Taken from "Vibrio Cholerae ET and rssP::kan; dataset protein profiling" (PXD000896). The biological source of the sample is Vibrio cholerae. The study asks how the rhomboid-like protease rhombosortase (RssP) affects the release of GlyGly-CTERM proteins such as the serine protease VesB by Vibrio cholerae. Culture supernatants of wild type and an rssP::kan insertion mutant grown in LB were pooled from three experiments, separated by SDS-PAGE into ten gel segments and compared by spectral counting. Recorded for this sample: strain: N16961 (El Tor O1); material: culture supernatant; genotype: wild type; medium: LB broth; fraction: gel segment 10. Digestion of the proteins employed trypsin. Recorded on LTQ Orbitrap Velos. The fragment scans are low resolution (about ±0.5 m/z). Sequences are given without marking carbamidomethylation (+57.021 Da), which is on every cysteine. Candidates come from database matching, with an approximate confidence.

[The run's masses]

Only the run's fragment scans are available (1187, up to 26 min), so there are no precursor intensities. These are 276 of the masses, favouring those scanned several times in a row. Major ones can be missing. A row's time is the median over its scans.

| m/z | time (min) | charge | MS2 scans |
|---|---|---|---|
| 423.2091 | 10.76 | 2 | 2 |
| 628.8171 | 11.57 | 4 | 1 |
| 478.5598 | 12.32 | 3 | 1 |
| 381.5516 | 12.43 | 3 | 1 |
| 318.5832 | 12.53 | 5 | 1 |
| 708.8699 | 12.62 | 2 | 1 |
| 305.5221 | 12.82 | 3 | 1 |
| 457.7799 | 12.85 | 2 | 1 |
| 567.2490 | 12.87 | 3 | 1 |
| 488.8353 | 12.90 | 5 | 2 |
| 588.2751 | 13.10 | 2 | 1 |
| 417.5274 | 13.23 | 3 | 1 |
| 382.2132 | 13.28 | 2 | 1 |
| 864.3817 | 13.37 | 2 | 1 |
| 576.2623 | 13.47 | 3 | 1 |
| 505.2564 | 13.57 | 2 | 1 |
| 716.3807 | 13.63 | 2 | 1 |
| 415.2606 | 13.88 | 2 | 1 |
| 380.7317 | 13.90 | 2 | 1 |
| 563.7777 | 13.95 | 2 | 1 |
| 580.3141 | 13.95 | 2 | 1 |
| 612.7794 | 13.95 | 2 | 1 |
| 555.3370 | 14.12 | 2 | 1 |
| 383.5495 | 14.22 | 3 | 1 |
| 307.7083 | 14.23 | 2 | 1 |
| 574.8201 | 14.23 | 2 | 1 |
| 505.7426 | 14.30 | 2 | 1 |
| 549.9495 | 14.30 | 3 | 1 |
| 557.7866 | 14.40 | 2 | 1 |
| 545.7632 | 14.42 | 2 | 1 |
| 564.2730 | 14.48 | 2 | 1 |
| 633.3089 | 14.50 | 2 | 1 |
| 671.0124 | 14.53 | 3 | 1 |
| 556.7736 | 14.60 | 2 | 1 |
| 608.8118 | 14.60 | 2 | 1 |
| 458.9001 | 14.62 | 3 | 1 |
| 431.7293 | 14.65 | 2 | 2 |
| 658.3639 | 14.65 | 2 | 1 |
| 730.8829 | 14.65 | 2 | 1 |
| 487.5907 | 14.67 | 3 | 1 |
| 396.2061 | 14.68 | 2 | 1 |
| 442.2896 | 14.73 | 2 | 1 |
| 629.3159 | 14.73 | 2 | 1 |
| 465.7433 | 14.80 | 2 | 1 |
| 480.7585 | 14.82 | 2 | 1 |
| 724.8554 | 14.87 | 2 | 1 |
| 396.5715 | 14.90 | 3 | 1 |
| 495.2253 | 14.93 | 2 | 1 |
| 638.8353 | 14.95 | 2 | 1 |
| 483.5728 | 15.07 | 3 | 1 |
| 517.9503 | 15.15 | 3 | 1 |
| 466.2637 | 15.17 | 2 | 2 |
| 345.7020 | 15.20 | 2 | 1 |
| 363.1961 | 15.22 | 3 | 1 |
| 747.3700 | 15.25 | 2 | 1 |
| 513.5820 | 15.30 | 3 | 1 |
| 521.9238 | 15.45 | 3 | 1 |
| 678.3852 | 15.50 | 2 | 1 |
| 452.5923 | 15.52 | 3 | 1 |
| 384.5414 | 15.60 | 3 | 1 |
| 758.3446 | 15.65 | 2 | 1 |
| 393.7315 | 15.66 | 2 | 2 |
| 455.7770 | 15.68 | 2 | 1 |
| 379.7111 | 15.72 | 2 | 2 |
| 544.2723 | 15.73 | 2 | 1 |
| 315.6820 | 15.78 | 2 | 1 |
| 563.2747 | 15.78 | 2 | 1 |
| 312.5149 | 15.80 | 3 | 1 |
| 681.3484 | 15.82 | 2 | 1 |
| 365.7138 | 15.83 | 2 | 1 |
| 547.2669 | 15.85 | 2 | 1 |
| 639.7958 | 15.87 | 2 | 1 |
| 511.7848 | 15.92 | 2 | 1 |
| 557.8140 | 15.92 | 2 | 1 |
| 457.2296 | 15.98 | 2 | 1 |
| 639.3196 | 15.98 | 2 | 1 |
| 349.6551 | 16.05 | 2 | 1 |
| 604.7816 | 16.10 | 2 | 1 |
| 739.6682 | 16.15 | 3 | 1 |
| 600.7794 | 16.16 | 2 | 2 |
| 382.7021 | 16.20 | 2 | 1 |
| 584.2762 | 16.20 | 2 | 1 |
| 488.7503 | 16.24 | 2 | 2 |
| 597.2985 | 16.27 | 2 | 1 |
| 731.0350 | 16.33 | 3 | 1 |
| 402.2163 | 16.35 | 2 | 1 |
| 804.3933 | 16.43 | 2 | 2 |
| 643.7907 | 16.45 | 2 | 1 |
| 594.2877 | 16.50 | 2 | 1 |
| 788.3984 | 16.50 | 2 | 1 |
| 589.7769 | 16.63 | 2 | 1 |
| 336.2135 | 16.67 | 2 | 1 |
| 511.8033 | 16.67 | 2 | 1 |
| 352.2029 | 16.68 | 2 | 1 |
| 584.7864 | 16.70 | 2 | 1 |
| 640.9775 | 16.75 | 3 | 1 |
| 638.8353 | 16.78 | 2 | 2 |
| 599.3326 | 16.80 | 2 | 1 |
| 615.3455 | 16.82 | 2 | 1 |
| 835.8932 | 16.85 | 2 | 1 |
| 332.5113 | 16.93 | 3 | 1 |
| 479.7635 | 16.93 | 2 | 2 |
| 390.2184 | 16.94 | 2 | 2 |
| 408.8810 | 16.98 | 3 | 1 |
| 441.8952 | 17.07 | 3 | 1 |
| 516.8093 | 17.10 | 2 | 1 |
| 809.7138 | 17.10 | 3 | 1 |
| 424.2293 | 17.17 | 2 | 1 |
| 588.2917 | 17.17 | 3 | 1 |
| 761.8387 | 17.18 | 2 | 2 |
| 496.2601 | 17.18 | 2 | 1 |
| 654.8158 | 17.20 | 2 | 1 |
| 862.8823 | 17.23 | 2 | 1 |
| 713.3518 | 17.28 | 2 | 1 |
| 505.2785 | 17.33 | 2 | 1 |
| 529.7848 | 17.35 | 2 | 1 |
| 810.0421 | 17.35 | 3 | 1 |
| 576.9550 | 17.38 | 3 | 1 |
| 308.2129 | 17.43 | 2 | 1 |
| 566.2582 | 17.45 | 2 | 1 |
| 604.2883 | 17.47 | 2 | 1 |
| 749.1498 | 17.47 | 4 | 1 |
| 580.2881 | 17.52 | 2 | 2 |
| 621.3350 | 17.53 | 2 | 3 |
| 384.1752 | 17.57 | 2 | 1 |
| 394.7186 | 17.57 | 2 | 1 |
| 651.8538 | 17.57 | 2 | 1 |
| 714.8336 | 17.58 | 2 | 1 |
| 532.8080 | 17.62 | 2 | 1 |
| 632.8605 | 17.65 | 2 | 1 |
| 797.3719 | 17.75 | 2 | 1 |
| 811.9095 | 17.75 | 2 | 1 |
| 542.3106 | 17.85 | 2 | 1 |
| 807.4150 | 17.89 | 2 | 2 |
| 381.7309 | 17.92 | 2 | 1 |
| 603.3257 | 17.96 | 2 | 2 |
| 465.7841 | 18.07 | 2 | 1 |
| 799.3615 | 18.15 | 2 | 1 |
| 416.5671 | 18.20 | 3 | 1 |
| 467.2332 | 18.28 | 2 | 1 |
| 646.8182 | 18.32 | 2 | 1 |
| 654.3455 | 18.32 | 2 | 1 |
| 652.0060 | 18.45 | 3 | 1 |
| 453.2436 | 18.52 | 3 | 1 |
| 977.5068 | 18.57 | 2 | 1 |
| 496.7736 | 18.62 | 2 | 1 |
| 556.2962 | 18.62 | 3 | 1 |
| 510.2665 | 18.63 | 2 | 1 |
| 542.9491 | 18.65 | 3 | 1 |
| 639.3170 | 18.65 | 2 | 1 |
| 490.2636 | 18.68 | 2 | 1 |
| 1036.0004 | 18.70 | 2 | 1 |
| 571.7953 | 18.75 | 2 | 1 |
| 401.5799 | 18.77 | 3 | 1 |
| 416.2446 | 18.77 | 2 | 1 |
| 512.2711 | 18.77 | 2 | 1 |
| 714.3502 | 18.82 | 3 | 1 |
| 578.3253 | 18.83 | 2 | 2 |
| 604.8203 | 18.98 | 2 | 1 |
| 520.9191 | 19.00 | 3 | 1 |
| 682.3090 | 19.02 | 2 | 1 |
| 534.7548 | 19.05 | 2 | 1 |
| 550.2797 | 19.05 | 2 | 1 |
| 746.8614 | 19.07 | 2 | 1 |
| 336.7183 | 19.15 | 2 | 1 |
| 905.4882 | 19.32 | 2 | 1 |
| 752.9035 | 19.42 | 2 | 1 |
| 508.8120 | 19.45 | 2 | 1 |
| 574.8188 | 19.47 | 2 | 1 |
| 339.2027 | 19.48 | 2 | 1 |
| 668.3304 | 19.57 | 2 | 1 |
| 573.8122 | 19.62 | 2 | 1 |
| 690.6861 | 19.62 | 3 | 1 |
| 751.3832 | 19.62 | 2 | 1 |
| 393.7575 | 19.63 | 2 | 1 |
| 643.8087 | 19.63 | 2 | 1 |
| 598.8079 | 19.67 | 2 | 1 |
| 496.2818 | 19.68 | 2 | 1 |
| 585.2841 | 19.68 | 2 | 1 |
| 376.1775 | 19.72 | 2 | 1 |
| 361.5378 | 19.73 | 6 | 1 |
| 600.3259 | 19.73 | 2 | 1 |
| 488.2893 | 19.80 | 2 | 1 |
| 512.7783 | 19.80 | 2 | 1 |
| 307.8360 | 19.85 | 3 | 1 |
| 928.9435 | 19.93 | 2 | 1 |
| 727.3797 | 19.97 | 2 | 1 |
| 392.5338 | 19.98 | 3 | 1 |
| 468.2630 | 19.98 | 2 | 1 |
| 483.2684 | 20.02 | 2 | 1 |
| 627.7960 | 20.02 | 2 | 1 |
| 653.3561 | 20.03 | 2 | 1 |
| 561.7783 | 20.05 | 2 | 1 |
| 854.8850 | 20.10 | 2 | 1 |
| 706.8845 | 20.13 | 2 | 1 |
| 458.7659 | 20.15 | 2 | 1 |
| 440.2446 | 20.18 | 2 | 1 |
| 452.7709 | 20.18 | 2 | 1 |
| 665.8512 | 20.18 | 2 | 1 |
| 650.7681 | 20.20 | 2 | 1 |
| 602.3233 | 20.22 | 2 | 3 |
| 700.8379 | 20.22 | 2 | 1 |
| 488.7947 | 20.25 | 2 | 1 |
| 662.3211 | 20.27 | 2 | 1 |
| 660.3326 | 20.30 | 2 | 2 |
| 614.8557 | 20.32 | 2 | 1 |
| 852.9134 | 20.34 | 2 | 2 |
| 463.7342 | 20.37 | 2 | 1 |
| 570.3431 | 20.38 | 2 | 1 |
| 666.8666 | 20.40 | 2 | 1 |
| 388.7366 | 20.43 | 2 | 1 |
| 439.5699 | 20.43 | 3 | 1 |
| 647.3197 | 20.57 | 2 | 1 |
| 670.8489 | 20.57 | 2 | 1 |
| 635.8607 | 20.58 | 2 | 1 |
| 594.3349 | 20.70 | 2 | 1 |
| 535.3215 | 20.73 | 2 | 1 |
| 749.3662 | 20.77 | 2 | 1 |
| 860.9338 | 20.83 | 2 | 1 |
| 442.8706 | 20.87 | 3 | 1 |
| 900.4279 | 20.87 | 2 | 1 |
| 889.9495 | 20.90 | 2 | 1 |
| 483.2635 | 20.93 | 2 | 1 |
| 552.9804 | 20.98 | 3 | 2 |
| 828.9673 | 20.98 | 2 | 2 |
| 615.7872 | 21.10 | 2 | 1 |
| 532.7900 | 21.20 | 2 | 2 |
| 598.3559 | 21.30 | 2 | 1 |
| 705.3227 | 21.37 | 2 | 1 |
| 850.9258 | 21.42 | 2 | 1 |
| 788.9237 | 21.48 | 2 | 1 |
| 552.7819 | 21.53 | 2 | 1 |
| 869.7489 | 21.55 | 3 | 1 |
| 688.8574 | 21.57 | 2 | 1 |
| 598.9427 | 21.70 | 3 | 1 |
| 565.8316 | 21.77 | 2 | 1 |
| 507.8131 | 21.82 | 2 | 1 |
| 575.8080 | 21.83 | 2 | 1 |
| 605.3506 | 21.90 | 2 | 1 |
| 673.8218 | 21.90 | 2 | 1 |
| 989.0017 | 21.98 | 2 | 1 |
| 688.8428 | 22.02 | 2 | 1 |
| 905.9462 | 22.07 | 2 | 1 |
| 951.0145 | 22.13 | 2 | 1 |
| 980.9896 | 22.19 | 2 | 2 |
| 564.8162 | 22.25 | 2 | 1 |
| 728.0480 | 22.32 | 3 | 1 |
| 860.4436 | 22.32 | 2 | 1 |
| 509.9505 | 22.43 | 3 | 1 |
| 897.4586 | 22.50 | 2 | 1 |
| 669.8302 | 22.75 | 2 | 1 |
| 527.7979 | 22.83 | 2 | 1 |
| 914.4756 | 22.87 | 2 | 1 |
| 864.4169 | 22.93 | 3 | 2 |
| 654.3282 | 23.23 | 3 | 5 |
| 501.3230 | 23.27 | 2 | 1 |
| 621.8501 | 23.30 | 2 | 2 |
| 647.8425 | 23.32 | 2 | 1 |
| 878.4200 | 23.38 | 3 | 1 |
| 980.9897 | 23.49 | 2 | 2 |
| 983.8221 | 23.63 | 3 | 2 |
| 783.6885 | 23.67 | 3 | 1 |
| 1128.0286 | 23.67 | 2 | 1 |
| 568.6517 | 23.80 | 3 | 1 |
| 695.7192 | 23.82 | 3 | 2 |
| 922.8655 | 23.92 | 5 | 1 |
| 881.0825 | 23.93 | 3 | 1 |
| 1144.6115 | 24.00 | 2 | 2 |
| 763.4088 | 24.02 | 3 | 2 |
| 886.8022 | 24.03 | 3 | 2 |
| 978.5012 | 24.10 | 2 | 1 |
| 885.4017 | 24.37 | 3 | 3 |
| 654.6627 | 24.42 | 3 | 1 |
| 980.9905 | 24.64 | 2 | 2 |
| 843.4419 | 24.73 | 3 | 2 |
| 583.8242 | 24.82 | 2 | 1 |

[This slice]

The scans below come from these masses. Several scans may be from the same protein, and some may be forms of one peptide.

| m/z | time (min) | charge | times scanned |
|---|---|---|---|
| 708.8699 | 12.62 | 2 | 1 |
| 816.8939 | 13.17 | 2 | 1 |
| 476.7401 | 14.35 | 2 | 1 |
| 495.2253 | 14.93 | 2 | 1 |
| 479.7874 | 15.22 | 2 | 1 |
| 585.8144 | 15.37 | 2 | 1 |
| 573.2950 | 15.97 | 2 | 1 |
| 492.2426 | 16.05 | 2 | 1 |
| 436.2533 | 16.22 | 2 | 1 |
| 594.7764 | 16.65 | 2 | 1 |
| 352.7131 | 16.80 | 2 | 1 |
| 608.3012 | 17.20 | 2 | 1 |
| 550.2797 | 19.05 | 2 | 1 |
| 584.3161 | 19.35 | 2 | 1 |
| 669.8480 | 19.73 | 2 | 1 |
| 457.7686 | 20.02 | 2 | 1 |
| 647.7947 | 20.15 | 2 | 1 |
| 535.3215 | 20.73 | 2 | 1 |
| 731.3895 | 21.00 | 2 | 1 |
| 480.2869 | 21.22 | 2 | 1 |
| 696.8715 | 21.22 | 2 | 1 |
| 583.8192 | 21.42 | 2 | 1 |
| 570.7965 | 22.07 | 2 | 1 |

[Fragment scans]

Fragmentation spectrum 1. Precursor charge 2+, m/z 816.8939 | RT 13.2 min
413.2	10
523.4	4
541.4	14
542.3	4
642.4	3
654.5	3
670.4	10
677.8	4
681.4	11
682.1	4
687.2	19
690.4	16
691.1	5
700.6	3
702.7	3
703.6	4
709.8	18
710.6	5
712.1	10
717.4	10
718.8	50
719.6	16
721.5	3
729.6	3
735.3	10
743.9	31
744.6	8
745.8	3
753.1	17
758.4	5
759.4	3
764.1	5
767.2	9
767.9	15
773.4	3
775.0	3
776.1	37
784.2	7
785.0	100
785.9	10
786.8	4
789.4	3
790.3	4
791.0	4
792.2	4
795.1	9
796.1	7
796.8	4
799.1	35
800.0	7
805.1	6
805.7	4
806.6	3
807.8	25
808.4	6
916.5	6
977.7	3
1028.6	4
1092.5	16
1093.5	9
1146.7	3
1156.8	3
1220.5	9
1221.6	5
Marked peaks: 413.2: y_3, 541.4: y_4, 916.5: y_7, 690.4: y_11^2, 718.8: y_12^2, 717.4: b_7, 1092.5: b_10, 1220.5: b_11, 743.9: b_13^2, 523.4: y_4-H2O, 681.4: y_11-H2O^2, 807.8: precursor-H2O^2, 542.3: y_4 M+1, 1093.5: b_10 M+1, 1221.6: b_11 M+1
Putative peptide: VPGPHNDLM[Oxidation]DKHEK
Reliability: 0.99
Close rivals: none
From: Flagellar hook-associated protein 1 (VC_2191, Q9KQ16)

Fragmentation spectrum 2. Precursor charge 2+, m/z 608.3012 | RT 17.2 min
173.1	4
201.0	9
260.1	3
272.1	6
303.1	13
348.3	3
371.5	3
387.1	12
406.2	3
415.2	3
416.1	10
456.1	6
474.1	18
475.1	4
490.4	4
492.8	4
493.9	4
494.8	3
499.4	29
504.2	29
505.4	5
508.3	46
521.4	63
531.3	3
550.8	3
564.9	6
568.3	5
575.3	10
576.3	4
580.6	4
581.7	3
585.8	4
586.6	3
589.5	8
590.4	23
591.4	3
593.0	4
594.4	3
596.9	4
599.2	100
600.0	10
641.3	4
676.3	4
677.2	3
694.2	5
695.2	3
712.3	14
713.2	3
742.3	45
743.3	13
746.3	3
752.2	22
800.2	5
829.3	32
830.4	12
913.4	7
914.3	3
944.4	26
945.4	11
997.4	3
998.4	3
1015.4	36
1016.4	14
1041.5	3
Marked peaks: 303.1: y_3, 416.1: y_4, 531.3: y_5, 742.3: y_7, 829.3: y_8, 415.2: y_8^2, 944.4: y_9, 1015.4: y_10, 508.3: y_10^2, 201.0: b_2, 272.1: b_3, 387.1: b_4, 474.1: b_5, 800.2: b_8, 913.4: b_9, 1041.5: b_11, 997.4: y_10-H2O, 499.4: y_10-H2O^2, 456.1: b_5-H2O, 173.1: a_2, 599.2: precursor-H2O^2, 475.1: b_5 M+1, 743.3: y_7 M+1, 830.4: y_8 M+1, 914.3: b_9 M+1, 945.4: y_9 M+1, 1016.4: y_10 M+1
Putative peptide: SLADSPNDLGAR
Reliability: 0.99
Close rivals: none
From: Flagellar hook-associated protein 1 (VC_2191, Q9KQ16)

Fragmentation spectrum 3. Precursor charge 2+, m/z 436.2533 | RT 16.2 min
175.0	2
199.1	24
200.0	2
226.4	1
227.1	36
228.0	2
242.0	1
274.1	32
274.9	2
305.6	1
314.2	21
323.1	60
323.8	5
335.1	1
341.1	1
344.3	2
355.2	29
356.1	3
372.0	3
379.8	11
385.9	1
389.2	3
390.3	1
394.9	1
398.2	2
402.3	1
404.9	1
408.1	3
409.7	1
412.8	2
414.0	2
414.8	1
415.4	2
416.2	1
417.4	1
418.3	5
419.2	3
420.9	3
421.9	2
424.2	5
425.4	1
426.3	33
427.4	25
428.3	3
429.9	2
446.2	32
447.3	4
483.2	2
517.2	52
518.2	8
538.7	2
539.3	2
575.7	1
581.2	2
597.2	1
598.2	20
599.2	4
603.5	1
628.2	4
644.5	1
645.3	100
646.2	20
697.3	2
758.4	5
Marked peaks: 175.0: y_1, 274.1: y_2, 389.2: y_3, 446.2: y_4, 517.2: y_5, 645.3: y_6, 323.1: y_6^2, 758.4: y_7, 379.8: y_7^2, 227.1: b_2, 355.2: b_3, 426.3: b_4, 483.2: b_5, 598.2: b_6, 697.3: b_7, 628.2: y_6-NH3, 314.2: y_6-H2O^2, 408.1: b_4-H2O, 199.1: a_2, 398.2: a_4, 356.1: b_3 M+1, 390.3: y_3 M+1, 447.3: y_4 M+1, 518.2: y_5 M+1, 599.2: b_6 M+1, 646.2: y_6 M+1
Putative peptide: ILQAGDVR
Reliability: 0.99
Close rivals: none
From: Flagellar hook-associated protein 1 (VC_2191, Q9KQ16)

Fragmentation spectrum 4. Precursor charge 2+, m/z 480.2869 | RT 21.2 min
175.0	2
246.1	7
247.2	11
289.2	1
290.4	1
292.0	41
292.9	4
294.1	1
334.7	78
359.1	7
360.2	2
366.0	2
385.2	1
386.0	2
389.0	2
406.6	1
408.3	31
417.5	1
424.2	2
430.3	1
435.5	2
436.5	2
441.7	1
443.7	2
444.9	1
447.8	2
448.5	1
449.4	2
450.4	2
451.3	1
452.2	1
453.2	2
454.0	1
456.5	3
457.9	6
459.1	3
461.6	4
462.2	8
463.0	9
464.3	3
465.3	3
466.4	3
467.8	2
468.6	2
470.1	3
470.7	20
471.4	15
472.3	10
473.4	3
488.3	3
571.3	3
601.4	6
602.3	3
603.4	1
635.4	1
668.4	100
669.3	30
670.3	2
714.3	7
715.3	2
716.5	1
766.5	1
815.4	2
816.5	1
Marked peaks: 246.1: y_2, 359.1: y_3, 472.3: y_4, 571.3: y_5, 668.4: y_6, 334.7: y_6^2, 408.3: y_7^2, 292.0: b_3, 389.0: b_4, 488.3: b_5, 601.4: b_6, 714.3: b_7, 470.1: b_5-H2O, 471.4: precursor-H2O^2, 360.2: y_3 M+1, 473.4: y_4 M+1, 669.3: y_6 M+1, 715.3: b_7 M+1
Putative peptide: SGFPVIIAR
Reliability: 0.99
Close rivals: none
From: Outer membrane protein assembly factor BamC (bamC, Q9KQ48)

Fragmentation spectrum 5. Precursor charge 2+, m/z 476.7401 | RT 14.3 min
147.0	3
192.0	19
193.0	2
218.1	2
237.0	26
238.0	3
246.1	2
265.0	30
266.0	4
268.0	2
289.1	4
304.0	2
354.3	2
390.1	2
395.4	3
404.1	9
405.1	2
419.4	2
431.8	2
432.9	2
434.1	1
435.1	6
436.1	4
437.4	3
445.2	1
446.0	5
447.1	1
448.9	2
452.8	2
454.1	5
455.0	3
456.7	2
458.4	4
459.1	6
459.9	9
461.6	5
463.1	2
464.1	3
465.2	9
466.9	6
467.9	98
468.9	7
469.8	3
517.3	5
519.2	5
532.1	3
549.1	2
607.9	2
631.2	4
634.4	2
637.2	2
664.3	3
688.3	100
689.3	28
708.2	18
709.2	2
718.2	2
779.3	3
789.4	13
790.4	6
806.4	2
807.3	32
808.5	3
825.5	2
Marked peaks: 147.0: y_1, 218.1: y_2, 289.1: y_3, 404.1: y_4, 517.3: y_5, 631.2: y_6, 688.3: y_7, 789.4: y_8, 265.0: b_2, 436.1: b_4, 549.1: b_5, 664.3: b_6, 532.1: b_5-NH3, 718.2: b_7-NH3, 237.0: a_2, 467.9: precursor-H2O^2, 405.1: y_4 M+1, 689.3: y_7 M+1, 790.4: y_8 M+1
Putative peptide: YTGNIDAAK
Reliability: 0.99
Close rivals: none
From: Large ribosomal subunit protein uL18 (rplR, Q9KP00)

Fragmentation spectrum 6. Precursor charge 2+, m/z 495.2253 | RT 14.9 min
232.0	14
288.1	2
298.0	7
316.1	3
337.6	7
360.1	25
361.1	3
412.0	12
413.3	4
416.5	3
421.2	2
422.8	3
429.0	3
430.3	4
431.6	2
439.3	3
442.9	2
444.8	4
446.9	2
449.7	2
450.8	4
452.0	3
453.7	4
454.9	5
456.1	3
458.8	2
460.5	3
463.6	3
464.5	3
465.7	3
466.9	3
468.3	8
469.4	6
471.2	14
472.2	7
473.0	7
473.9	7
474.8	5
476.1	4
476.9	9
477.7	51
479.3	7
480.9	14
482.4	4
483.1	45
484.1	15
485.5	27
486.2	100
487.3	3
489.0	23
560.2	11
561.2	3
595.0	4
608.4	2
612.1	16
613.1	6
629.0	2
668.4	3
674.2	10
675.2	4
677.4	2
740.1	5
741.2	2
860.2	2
Marked peaks: 232.0: y_2, 360.1: y_3, 489.0: y_4, 560.2: y_5, 674.2: y_6, 860.2: y_7, 316.1: b_2, 471.2: y_4-H2O, 298.0: b_2-H2O, 412.0: b_3-H2O, 483.1: b_4-H2O, 612.1: b_5-H2O, 740.1: b_6-H2O, 288.1: a_2, 486.2: precursor-H2O^2, 361.1: y_3 M+1, 561.2: y_5 M+1, 675.2: y_6 M+1
Putative peptide: EWNAEQGR
Reliability: 0.95
Close rivals: none
From: DUF1566 domain-containing protein (F0M16_09750, A0A5C2B3T6)

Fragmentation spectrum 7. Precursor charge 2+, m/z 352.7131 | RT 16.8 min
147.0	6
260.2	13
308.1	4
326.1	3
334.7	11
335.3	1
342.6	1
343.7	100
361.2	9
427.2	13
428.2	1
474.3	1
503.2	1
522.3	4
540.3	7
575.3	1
Marked peaks: no ion series assigned
Putative peptide: no confident match

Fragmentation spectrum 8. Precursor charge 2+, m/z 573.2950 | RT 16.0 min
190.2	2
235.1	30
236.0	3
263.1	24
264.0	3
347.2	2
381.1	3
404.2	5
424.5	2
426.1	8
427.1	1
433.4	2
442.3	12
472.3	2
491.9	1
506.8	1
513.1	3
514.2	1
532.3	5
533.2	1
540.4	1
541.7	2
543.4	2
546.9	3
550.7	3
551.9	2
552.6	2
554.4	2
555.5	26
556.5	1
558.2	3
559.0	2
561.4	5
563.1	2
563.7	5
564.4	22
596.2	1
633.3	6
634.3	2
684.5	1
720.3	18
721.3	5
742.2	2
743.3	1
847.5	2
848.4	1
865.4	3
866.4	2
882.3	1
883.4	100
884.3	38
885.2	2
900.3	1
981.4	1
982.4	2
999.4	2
Marked peaks: 404.2: y_4, 532.3: y_5, 633.3: y_6, 720.3: y_7, 883.4: y_8, 442.3: y_8^2, 263.1: b_2, 426.1: b_3, 513.1: b_4, 742.2: b_6, 999.4: b_9, 865.4: y_8-H2O, 235.1: a_2, 564.4: precursor-H2O^2, 427.1: b_3 M+1, 533.2: y_5 M+1, 634.3: y_6 M+1, 721.3: y_7 M+1, 743.3: b_6 M+1, 884.3: y_8 M+1
Putative peptide: YVYSTQGTVK
Reliability: 0.99
Close rivals: none
From: DUF1566 domain-containing protein (F0M16_09750, A0A5C2B3T6)

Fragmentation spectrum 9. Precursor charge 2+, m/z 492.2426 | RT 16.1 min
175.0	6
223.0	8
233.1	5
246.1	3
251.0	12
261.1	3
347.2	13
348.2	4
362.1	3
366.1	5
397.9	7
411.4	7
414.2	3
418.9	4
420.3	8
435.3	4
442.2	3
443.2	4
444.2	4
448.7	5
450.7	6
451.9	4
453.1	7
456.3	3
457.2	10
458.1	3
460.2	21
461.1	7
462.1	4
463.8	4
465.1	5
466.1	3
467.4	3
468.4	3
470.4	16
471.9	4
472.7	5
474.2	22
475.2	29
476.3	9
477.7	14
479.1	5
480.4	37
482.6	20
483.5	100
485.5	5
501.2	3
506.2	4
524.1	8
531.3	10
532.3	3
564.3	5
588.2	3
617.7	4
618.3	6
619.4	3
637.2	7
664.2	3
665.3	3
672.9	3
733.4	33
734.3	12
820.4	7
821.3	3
Marked peaks: 175.0: y_1, 246.1: y_2, 347.2: y_3, 460.2: y_4, 531.3: y_5, 618.3: y_6, 733.4: y_7, 820.4: y_8, 251.0: b_2, 366.1: b_3, 453.1: b_4, 524.1: b_5, 637.2: b_6, 443.2: y_4-NH3, 233.1: b_2-H2O, 506.2: b_5-H2O, 223.0: a_2, 483.5: precursor-H2O^2, 461.1: y_4 M+1, 532.3: y_5 M+1, 619.4: y_6 M+1, 734.3: y_7 M+1, 821.3: y_8 M+1
Putative peptide: YSDSALTAR
Reliability: 0.99
Close rivals: none
From: TonB-dependent hemoglobin/transferrin/lactoferrin family receptor (D6U24_10300, A0A2V4NV03)

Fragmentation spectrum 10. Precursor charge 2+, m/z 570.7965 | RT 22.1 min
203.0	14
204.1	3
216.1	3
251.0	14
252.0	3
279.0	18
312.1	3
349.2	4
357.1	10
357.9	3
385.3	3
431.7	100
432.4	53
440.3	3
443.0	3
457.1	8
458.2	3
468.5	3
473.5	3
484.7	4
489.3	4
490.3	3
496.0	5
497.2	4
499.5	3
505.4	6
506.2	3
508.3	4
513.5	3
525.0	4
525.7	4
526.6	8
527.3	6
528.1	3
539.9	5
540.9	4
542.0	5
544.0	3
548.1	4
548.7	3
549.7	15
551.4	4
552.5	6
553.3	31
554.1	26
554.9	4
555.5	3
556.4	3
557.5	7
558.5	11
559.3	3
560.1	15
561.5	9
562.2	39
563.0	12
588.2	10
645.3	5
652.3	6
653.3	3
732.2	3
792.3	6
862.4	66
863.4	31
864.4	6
Marked peaks: 349.2: y_3, 553.3: y_5, 652.3: y_6, 862.4: y_8, 431.7: y_8^2, 279.0: b_2, 489.3: b_4, 588.2: b_5, 645.3: b_6, 792.3: b_7, 251.0: a_2, 561.5: precursor-H2O^2, 653.3: y_6 M+1, 863.4: y_8 M+1
Putative peptide: FMPIVGFSSR
Reliability: 0.99
Close rivals: none
From: TonB-dependent hemoglobin/transferrin/lactoferrin family receptor (D6U24_10300, A0A2V4NV03)

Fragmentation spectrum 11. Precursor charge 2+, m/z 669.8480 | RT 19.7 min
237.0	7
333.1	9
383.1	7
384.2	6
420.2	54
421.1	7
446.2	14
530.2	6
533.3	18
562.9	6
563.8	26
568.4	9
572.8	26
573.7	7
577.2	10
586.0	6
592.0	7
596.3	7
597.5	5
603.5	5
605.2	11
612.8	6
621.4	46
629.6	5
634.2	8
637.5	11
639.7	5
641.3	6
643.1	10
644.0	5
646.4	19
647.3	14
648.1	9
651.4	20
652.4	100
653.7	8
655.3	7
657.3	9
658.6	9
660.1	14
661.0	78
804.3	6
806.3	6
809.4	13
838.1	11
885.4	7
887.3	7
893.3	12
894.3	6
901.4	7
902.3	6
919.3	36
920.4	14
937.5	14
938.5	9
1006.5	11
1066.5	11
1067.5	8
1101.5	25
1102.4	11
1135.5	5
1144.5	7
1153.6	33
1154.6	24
Marked peaks: 333.1: y_3, 420.2: y_4, 533.3: y_5, 646.4: y_6, 809.4: y_7, 937.5: y_8, 1066.5: y_9, 1153.6: y_10, 577.2: y_10^2, 641.3: y_11^2, 530.2: b_5, 806.3: b_7, 919.3: b_8, 1006.5: b_9, 1135.5: y_10-H2O, 568.4: y_10-H2O^2, 901.4: b_8-H2O, 661.0: precursor-H2O^2, 421.1: y_4 M+1, 920.4: b_8 M+1, 938.5: y_8 M+1, 1067.5: y_9 M+1, 1154.6: y_10 M+1
Putative peptide: GQSEQYLISSVK
Reliability: 0.99
Close rivals: none
From: Cytochrome c (FXE67_12360, A0A5C9Q1L0)

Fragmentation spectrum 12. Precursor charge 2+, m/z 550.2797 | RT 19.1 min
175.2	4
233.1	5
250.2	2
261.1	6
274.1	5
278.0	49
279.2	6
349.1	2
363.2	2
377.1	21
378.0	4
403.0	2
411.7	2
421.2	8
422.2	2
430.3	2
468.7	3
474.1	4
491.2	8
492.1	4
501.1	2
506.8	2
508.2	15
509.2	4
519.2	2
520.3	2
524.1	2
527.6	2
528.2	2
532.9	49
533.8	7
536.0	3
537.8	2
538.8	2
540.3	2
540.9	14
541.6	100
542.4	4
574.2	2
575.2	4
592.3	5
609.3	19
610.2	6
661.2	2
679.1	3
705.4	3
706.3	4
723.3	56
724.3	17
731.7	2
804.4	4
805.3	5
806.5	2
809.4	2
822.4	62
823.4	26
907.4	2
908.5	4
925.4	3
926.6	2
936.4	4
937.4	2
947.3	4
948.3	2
Marked peaks: 274.1: y_2, 421.2: y_3, 508.2: y_4, 609.3: y_5, 723.3: y_6, 822.4: y_7, 411.7: y_7^2, 936.4: y_8, 468.7: y_8^2, 278.0: b_2, 377.1: b_3, 491.2: b_4, 925.4: b_8, 705.4: y_6-H2O, 706.3: y_6-NH3, 804.4: y_7-H2O, 805.3: y_7-NH3, 261.1: b_2-NH3, 474.1: b_4-NH3, 574.2: b_5-H2O, 575.2: b_5-NH3, 661.2: b_6-H2O, 809.4: b_7-NH3, 908.5: b_8-NH3, 349.1: a_3, 541.6: precursor-H2O^2, 378.0: b_3 M+1, 422.2: y_3 M+1, 509.2: y_4 M+1, 610.2: y_5 M+1, 724.3: y_6 M+1, 806.5: y_7-NH3 M+1, 823.4: y_7 M+1, 937.4: y_8 M+1
Putative peptide: YNVNTSFVR
Reliability: 0.99
Close rivals: none
From: ABC transporter substrate-binding protein (EYB64_13545, A0A7Z7YEG7)

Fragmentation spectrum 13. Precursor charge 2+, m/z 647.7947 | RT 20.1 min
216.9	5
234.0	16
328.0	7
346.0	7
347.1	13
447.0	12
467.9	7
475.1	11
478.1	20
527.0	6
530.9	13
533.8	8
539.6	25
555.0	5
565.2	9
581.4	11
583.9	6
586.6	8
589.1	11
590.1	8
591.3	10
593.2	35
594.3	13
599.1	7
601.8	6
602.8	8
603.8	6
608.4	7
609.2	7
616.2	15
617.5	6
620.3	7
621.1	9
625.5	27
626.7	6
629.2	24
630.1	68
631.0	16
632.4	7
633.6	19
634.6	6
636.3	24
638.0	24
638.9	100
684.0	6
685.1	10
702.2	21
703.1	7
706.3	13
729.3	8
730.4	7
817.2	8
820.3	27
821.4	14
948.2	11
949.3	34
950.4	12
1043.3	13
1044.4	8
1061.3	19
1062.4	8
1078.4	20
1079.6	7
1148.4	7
Marked peaks: 234.0: y_2, 347.1: y_3, 478.1: y_4, 593.2: y_5, 706.3: y_6, 820.3: y_7, 949.3: y_8, 1078.4: y_9, 539.6: y_9^2, 346.0: b_3, 475.1: b_4, 589.1: b_5, 702.2: b_6, 817.2: b_7, 948.2: b_8, 1061.3: b_9, 1148.4: b_10, 328.0: b_3-H2O, 685.1: b_6-NH3, 1043.3: b_9-H2O, 447.0: a_4, 638.9: precursor-H2O^2, 594.3: y_5 M+1, 703.1: b_6 M+1, 821.4: y_7 M+1, 950.4: y_8 M+1, 1044.4: b_9-H2O M+1, 1062.4: b_9 M+1
Putative peptide: DTEENLDMLSK
Reliability: 0.99
Close rivals: none
From: Flagellar hook-associated protein 1 (VC_2191, Q9KQ16)

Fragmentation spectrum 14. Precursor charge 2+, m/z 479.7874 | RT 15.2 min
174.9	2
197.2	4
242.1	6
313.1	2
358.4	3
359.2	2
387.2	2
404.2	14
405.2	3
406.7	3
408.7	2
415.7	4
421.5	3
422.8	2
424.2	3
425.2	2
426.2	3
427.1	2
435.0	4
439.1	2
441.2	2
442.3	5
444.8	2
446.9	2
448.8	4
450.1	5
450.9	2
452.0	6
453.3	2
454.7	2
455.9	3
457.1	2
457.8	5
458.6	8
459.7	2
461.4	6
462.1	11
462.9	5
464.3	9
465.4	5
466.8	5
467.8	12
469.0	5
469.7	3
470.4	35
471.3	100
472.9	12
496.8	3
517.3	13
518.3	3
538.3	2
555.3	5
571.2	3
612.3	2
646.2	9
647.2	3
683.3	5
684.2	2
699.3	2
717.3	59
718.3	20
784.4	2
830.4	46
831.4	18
Marked peaks: 404.2: y_4, 517.3: y_5, 646.2: y_6, 717.3: y_7, 830.4: y_8, 242.1: b_2, 313.1: b_3, 442.3: b_4, 555.3: b_5, 612.3: b_6, 683.3: b_7, 784.4: b_8, 387.2: y_4-NH3, 699.3: y_7-H2O, 424.2: b_4-H2O, 538.3: b_5-NH3, 470.4: precursor-H2O^2, 405.2: y_4 M+1, 518.3: y_5 M+1, 647.2: y_6 M+1, 684.2: b_7 M+1, 718.3: y_7 M+1, 831.4: y_8 M+1
Putative peptide: KIAELGATR
Reliability: 0.99
Close rivals: none
From: Large ribosomal subunit protein uL18 (rplR, Q9KP00)

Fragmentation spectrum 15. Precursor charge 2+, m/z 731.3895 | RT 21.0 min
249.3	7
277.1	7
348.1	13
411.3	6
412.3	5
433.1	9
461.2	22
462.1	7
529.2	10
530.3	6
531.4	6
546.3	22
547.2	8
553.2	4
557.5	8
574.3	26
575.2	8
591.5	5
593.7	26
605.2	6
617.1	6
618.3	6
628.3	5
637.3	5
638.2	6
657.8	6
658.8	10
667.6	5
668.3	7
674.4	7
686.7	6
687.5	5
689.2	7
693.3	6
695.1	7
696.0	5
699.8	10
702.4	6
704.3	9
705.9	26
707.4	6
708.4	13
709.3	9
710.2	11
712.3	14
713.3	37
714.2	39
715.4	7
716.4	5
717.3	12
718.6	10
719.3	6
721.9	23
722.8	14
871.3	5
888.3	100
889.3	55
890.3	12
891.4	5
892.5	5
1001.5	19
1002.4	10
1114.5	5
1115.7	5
Marked peaks: 628.3: y_5, 888.3: y_7, 1001.5: y_8, 1114.5: y_9, 277.1: b_2, 348.1: b_3, 461.2: b_4, 574.3: b_5, 871.3: y_7-NH3, 433.1: a_4, 546.3: a_5, 462.1: b_4 M+1, 575.2: b_5 M+1, 889.3: y_7 M+1, 1002.4: y_8 M+1
Putative peptide: YLALLPYTDKHQ
Reliability: 0.99
Close rivals: none
From: Small ribosomal subunit protein bS18 (rpsR, Q9KUZ0)

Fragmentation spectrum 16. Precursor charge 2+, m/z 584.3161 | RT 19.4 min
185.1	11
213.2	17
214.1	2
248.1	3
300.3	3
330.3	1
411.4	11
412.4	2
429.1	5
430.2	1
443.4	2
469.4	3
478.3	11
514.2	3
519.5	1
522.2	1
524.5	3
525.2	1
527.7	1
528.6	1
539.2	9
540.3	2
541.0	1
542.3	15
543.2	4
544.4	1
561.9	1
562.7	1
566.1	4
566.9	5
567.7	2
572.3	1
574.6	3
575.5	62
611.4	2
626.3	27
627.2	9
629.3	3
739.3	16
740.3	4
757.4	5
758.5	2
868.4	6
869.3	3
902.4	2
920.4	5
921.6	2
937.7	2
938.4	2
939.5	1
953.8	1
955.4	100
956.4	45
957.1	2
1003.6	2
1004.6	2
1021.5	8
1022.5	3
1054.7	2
Marked peaks: 248.1: y_2, 539.2: y_4, 626.3: y_5, 739.3: y_6, 868.4: y_7, 955.4: y_8, 478.3: y_8^2, 213.2: b_2, 300.3: b_3, 429.1: b_4, 542.3: b_5, 629.3: b_6, 757.4: b_7, 920.4: b_8, 1021.5: b_9, 938.4: y_8-NH3, 611.4: b_6-H2O, 185.1: a_2, 514.2: a_5, 411.4: y_3 or b_4-H2O, 575.5: precursor-H2O^2, 430.2: b_4 M+1, 540.3: y_4 M+1, 543.2: b_5 M+1, 627.2: y_5 M+1, 758.5: b_7 M+1, 869.3: y_7 M+1, 921.6: b_8 M+1, 939.5: y_8-NH3 M+1, 956.4: y_8 M+1, 1022.5: b_9 M+1
Putative peptide: LVSELSQYTK
Reliability: 0.99
Close rivals: none
From: Flagellar hook-associated protein 1 (VC_2191, Q9KQ16)

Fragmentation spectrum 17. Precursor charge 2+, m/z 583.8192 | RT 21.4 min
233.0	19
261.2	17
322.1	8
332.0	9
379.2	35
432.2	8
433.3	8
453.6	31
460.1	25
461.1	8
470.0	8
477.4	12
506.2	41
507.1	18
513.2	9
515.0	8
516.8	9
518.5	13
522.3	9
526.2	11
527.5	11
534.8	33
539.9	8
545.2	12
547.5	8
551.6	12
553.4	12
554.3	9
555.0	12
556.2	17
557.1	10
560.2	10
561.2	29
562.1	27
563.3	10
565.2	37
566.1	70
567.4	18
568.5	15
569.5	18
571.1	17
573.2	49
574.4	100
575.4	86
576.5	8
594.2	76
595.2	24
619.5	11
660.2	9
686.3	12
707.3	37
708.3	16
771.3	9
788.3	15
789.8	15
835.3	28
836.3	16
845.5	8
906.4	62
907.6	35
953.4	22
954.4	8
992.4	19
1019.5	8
Marked peaks: 322.1: y_2, 379.2: y_3, 594.2: y_5, 707.3: y_6, 835.3: y_7, 906.4: y_8, 453.6: y_8^2, 332.0: b_3, 460.1: b_4, 573.2: b_5, 660.2: b_6, 788.3: b_7, 845.5: b_8, 992.4: b_9, 556.2: b_5-NH3, 771.3: b_7-NH3, 233.0: a_2, 432.2: a_4, 545.2: a_5, 574.4: precursor-H2O^2, 461.1: b_4 M+1, 595.2: y_5 M+1, 708.3: y_6 M+1, 836.3: y_7 M+1, 907.6: y_8 M+1
Putative peptide: LFAQISQGFR
Reliability: 0.99
Close rivals: none
From: TonB-dependent hemoglobin/transferrin/lactoferrin family receptor (D6U24_10300, A0A2V4NV03)

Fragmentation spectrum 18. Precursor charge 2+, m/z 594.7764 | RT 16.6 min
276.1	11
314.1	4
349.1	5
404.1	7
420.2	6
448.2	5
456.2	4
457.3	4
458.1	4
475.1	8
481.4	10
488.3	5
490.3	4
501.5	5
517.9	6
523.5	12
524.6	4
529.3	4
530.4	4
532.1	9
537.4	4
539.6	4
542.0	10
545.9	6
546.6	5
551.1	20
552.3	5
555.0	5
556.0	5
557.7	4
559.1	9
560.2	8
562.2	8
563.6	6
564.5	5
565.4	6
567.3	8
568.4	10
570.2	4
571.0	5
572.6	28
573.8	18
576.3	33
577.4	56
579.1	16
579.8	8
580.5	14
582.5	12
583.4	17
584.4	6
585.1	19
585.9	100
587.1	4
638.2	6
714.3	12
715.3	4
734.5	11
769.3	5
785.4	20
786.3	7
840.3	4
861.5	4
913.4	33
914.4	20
Marked peaks: 349.1: y_3, 420.2: y_4, 551.1: y_5, 714.3: y_6, 785.4: y_7, 913.4: y_8, 276.1: b_2, 404.1: b_3, 475.1: b_4, 638.2: b_5, 769.3: b_6, 840.3: b_7, 458.1: b_4-NH3, 585.9: precursor-H2O^2, 552.3: y_5 M+1, 715.3: y_6 M+1, 786.3: y_7 M+1, 914.4: y_8 M+1
Putative peptide: FQQAYMASSR
Reliability: 0.99
Close rivals: none
From: Flagellar hook-associated protein 1 (VC_2191, Q9KQ16)

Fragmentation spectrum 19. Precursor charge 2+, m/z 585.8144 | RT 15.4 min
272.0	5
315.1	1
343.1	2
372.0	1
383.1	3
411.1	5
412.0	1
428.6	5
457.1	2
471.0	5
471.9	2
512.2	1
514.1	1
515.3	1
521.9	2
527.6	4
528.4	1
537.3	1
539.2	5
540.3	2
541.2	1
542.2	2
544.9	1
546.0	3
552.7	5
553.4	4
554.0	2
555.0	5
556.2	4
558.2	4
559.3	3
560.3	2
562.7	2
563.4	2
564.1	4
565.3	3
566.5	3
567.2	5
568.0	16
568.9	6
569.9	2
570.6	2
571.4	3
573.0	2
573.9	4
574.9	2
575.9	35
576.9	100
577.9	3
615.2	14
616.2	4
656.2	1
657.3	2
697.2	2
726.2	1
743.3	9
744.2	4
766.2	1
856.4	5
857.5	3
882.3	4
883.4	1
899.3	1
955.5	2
Marked peaks: 272.0: y_2, 343.1: y_3, 457.1: y_4, 558.2: y_5, 615.2: y_6, 743.3: y_7, 856.4: y_8, 428.6: y_8^2, 556.2: b_5, 411.1: b_4-NH3, 539.2: b_5-NH3, 882.3: b_9-NH3, 576.9: precursor-H2O^2, 412.0: b_4-NH3 M+1, 616.2: y_6 M+1, 744.2: y_7 M+1, 857.5: y_8 M+1, 883.4: b_9-NH3 M+1
Putative peptide: QSVIQGTNAPR
Reliability: 0.99
Close rivals: none
From: Flagellar hook-associated protein 1 (VC_2191, Q9KQ16)

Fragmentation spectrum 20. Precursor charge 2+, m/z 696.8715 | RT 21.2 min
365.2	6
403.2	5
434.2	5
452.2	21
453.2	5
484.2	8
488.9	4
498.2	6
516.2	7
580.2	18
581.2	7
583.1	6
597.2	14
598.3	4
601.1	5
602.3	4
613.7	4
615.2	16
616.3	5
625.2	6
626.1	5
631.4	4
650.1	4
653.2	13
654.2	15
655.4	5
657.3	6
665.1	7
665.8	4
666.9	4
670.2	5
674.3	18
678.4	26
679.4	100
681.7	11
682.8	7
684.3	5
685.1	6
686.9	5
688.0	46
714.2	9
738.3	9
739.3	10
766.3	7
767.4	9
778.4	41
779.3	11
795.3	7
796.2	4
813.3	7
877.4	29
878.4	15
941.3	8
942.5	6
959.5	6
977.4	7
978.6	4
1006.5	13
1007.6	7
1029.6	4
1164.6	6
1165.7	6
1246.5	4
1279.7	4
Marked peaks: 365.2: y_3, 452.2: y_4, 580.2: y_5, 679.4: y_6, 778.4: y_7, 877.4: y_8, 1006.5: y_9, 1164.6: y_11, 1279.7: y_12, 516.2: b_5, 615.2: b_6, 714.2: b_7, 813.3: b_8, 941.3: b_9, 1246.5: b_12, 434.2: y_4-H2O, 498.2: b_5-H2O, 597.2: b_6-H2O, 795.3: b_8-H2O, 688.0: precursor-H2O^2, 453.2: y_4 M+1, 581.2: y_5 M+1, 598.3: b_6-H2O M+1, 616.3: b_6 M+1, 779.3: y_7 M+1, 796.2: b_8-H2O M+1, 878.4: y_8 M+1, 1007.6: y_9 M+1, 1165.7: y_11 M+1
Putative peptide: IDGTEVVVQSFAK
Reliability: 0.99
Close rivals: none
From: DUF3316 domain-containing protein (FXE67_07640, A0A5C9SY38)

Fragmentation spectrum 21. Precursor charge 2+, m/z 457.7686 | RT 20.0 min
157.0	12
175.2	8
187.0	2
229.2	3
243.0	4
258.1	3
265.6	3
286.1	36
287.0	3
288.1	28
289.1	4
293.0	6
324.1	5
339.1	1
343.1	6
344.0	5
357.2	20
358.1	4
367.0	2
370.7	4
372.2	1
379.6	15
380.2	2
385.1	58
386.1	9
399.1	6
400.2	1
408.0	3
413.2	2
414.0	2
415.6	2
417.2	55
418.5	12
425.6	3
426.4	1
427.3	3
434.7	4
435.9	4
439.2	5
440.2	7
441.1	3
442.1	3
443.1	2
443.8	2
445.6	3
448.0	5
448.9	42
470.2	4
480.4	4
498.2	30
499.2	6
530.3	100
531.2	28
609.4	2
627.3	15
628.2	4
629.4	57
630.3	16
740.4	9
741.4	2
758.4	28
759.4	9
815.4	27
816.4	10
Marked peaks: 175.2: y_1, 288.1: y_2, 417.2: y_3, 530.3: y_4, 265.6: y_4^2, 629.4: y_5, 758.4: y_6, 379.6: y_6^2, 815.4: y_7, 157.0: b_2, 286.1: b_3, 385.1: b_4, 498.2: b_5, 627.3: b_6, 740.4: b_7, 258.1: a_3, 357.2: a_4, 470.2: a_5, 448.9: precursor-H2O^2, 386.1: b_4 M+1, 499.2: b_5 M+1, 531.2: y_4 M+1, 628.2: b_6 M+1, 630.3: y_5 M+1, 759.4: y_6 M+1, 816.4: y_7 M+1
Putative peptide: VGEVLELR
Reliability: 0.99
Close rivals: none
From: Rsd/AlgQ family anti-sigma factor (FXE67_15660, A0A5C9SUY3)

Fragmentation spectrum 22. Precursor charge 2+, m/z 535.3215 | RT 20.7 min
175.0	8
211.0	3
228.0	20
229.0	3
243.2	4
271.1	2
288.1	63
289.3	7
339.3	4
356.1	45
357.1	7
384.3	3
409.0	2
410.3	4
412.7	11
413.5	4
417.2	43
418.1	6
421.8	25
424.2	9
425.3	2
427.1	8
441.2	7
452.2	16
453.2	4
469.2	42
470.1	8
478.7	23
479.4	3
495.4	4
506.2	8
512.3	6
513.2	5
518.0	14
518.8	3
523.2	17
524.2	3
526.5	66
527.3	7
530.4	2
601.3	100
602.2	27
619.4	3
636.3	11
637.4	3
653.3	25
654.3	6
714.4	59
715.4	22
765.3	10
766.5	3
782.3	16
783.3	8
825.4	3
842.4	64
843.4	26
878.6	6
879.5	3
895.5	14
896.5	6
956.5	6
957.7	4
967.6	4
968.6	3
Marked peaks: 175.0: y_1, 288.1: y_2, 417.2: y_3, 530.4: y_4, 601.3: y_5, 714.4: y_6, 842.4: y_7, 421.8: y_7^2, 956.5: y_8, 478.7: y_8^2, 228.0: b_2, 356.1: b_3, 469.2: b_4, 653.3: b_6, 782.3: b_7, 895.5: b_8, 825.4: y_7-NH3, 412.7: y_7-H2O^2, 211.0: b_2-NH3, 452.2: b_4-NH3, 523.2: b_5-NH3, 636.3: b_6-NH3, 765.3: b_7-NH3, 441.2: a_4, 526.5: precursor-H2O^2, 357.1: b_3 M+1, 418.1: y_3 M+1, 453.2: b_4-NH3 M+1, 470.1: b_4 M+1, 524.2: b_5-NH3 M+1, 602.2: y_5 M+1, 637.4: b_6-NH3 M+1, 654.3: b_6 M+1, 715.4: y_6 M+1, 783.3: b_7 M+1, 843.4: y_7 M+1, 896.5: b_8 M+1
Putative peptide: INQLALEIR
Reliability: 0.99
Close rivals: none
From: Flagellar hook-associated protein 1 (VC_2191, Q9KQ16)

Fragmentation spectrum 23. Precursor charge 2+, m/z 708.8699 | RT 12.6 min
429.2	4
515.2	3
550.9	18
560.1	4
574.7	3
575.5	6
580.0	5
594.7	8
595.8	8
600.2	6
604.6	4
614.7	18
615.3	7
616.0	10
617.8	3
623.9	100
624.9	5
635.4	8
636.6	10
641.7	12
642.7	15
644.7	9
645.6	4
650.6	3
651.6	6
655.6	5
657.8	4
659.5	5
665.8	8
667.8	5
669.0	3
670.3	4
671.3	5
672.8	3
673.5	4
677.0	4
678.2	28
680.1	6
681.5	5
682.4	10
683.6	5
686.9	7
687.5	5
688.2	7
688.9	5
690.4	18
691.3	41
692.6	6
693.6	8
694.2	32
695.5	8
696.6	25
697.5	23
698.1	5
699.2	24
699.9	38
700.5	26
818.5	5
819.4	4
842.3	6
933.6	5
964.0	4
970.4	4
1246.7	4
Marked peaks: 690.4: y_6, 818.5: y_7, 933.6: y_8, 1246.7: y_11, 623.9: y_11^2, 842.3: b_8, 970.4: b_9, 429.2: y_4-H2O, 699.9: precursor-H2O^2
Putative peptide: GLPSEDKDKTQAK
Reliability: 0.99
Close rivals: none
From: TonB-dependent hemoglobin/transferrin/lactoferrin family receptor (D6U24_10300, A0A2V4NV03)

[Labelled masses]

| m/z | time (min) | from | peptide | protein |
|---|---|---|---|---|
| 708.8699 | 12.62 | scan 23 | GLPSEDKDKTQAK | TonB-dependent hemoglobin/transferrin/lactoferrin family receptor (A0A2V4NV03) |
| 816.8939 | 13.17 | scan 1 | VPGPHNDLM[Oxidation]DKHEK | Flagellar hook-associated protein 1 (Q9KQ16) |
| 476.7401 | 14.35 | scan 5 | YTGNIDAAK | rplR |
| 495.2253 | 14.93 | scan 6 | EWNAEQGR | DUF1566 domain-containing protein (A0A5C2B3T6) |
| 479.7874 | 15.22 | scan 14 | KIAELGATR | rplR |
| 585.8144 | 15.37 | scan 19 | QSVIQGTNAPR | Flagellar hook-associated protein 1 (Q9KQ16) |
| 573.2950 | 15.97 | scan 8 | YVYSTQGTVK | DUF1566 domain-containing protein (A0A5C2B3T6) |
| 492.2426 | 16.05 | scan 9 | YSDSALTAR | TonB-dependent hemoglobin/transferrin/lactoferrin family receptor (A0A2V4NV03) |
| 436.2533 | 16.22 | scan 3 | ILQAGDVR | Flagellar hook-associated protein 1 (Q9KQ16) |
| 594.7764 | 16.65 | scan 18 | FQQAYMASSR | Flagellar hook-associated protein 1 (Q9KQ16) |
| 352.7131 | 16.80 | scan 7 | not assigned | - |
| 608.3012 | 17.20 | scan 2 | SLADSPNDLGAR | Flagellar hook-associated protein 1 (Q9KQ16) |
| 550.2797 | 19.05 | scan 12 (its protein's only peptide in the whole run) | YNVNTSFVR | ABC transporter substrate-binding protein (A0A7Z7YEG7) (rests on one peptide) |
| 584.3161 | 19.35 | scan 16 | LVSELSQYTK | Flagellar hook-associated protein 1 (Q9KQ16) |
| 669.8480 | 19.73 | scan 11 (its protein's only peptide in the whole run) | GQSEQYLISSVK | Cytochrome c (A0A5C9Q1L0) (rests on one peptide) |
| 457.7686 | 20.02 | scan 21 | VGEVLELR | Rsd/AlgQ family anti-sigma factor (A0A5C9SUY3) |
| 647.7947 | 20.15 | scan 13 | DTEENLDMLSK | Flagellar hook-associated protein 1 (Q9KQ16) |
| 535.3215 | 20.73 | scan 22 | INQLALEIR | Flagellar hook-associated protein 1 (Q9KQ16) |
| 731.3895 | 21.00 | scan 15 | YLALLPYTDKHQ | rpsR |
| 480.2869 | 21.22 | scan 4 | SGFPVIIAR | bamC |
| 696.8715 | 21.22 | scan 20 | IDGTEVVVQSFAK | DUF3316 domain-containing protein (A0A5C9SY38) |
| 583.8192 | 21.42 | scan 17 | LFAQISQGFR | TonB-dependent hemoglobin/transferrin/lactoferrin family receptor (A0A2V4NV03) |
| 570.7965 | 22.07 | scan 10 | FMPIVGFSSR | TonB-dependent hemoglobin/transferrin/lactoferrin family receptor (A0A2V4NV03) |

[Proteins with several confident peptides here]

- Scans 1, 2, 3, 13, 16, 18, 19 and 22: 8 peptides of Flagellar hook-associated protein 1 (VC_2191, Q9KQ16). These scans cover residues 38-48, 88-98, 121-132, 171-179, 188-211, 451-458 and 599-608 of its 624 residues.
- Scans 5 and 14: 2 peptides of Large ribosomal subunit protein uL18 (rplR, Q9KP00). These scans cover residues 17-25 and 64-72 of its 117 residues.
- Scans 6 and 8: 2 peptides of DUF1566 domain-containing protein (F0M16_09750, A0A5C2B3T6). These scans cover residues 35-44 and 60-67 of its 187 residues.
- Scans 9, 10, 17 and 23: 4 peptides of TonB-dependent hemoglobin/transferrin/lactoferrin family receptor (D6U24_10300, A0A2V4NV03). These scans cover residues 436-444, 457-466, 566-575 and 675-687 of its 698 residues.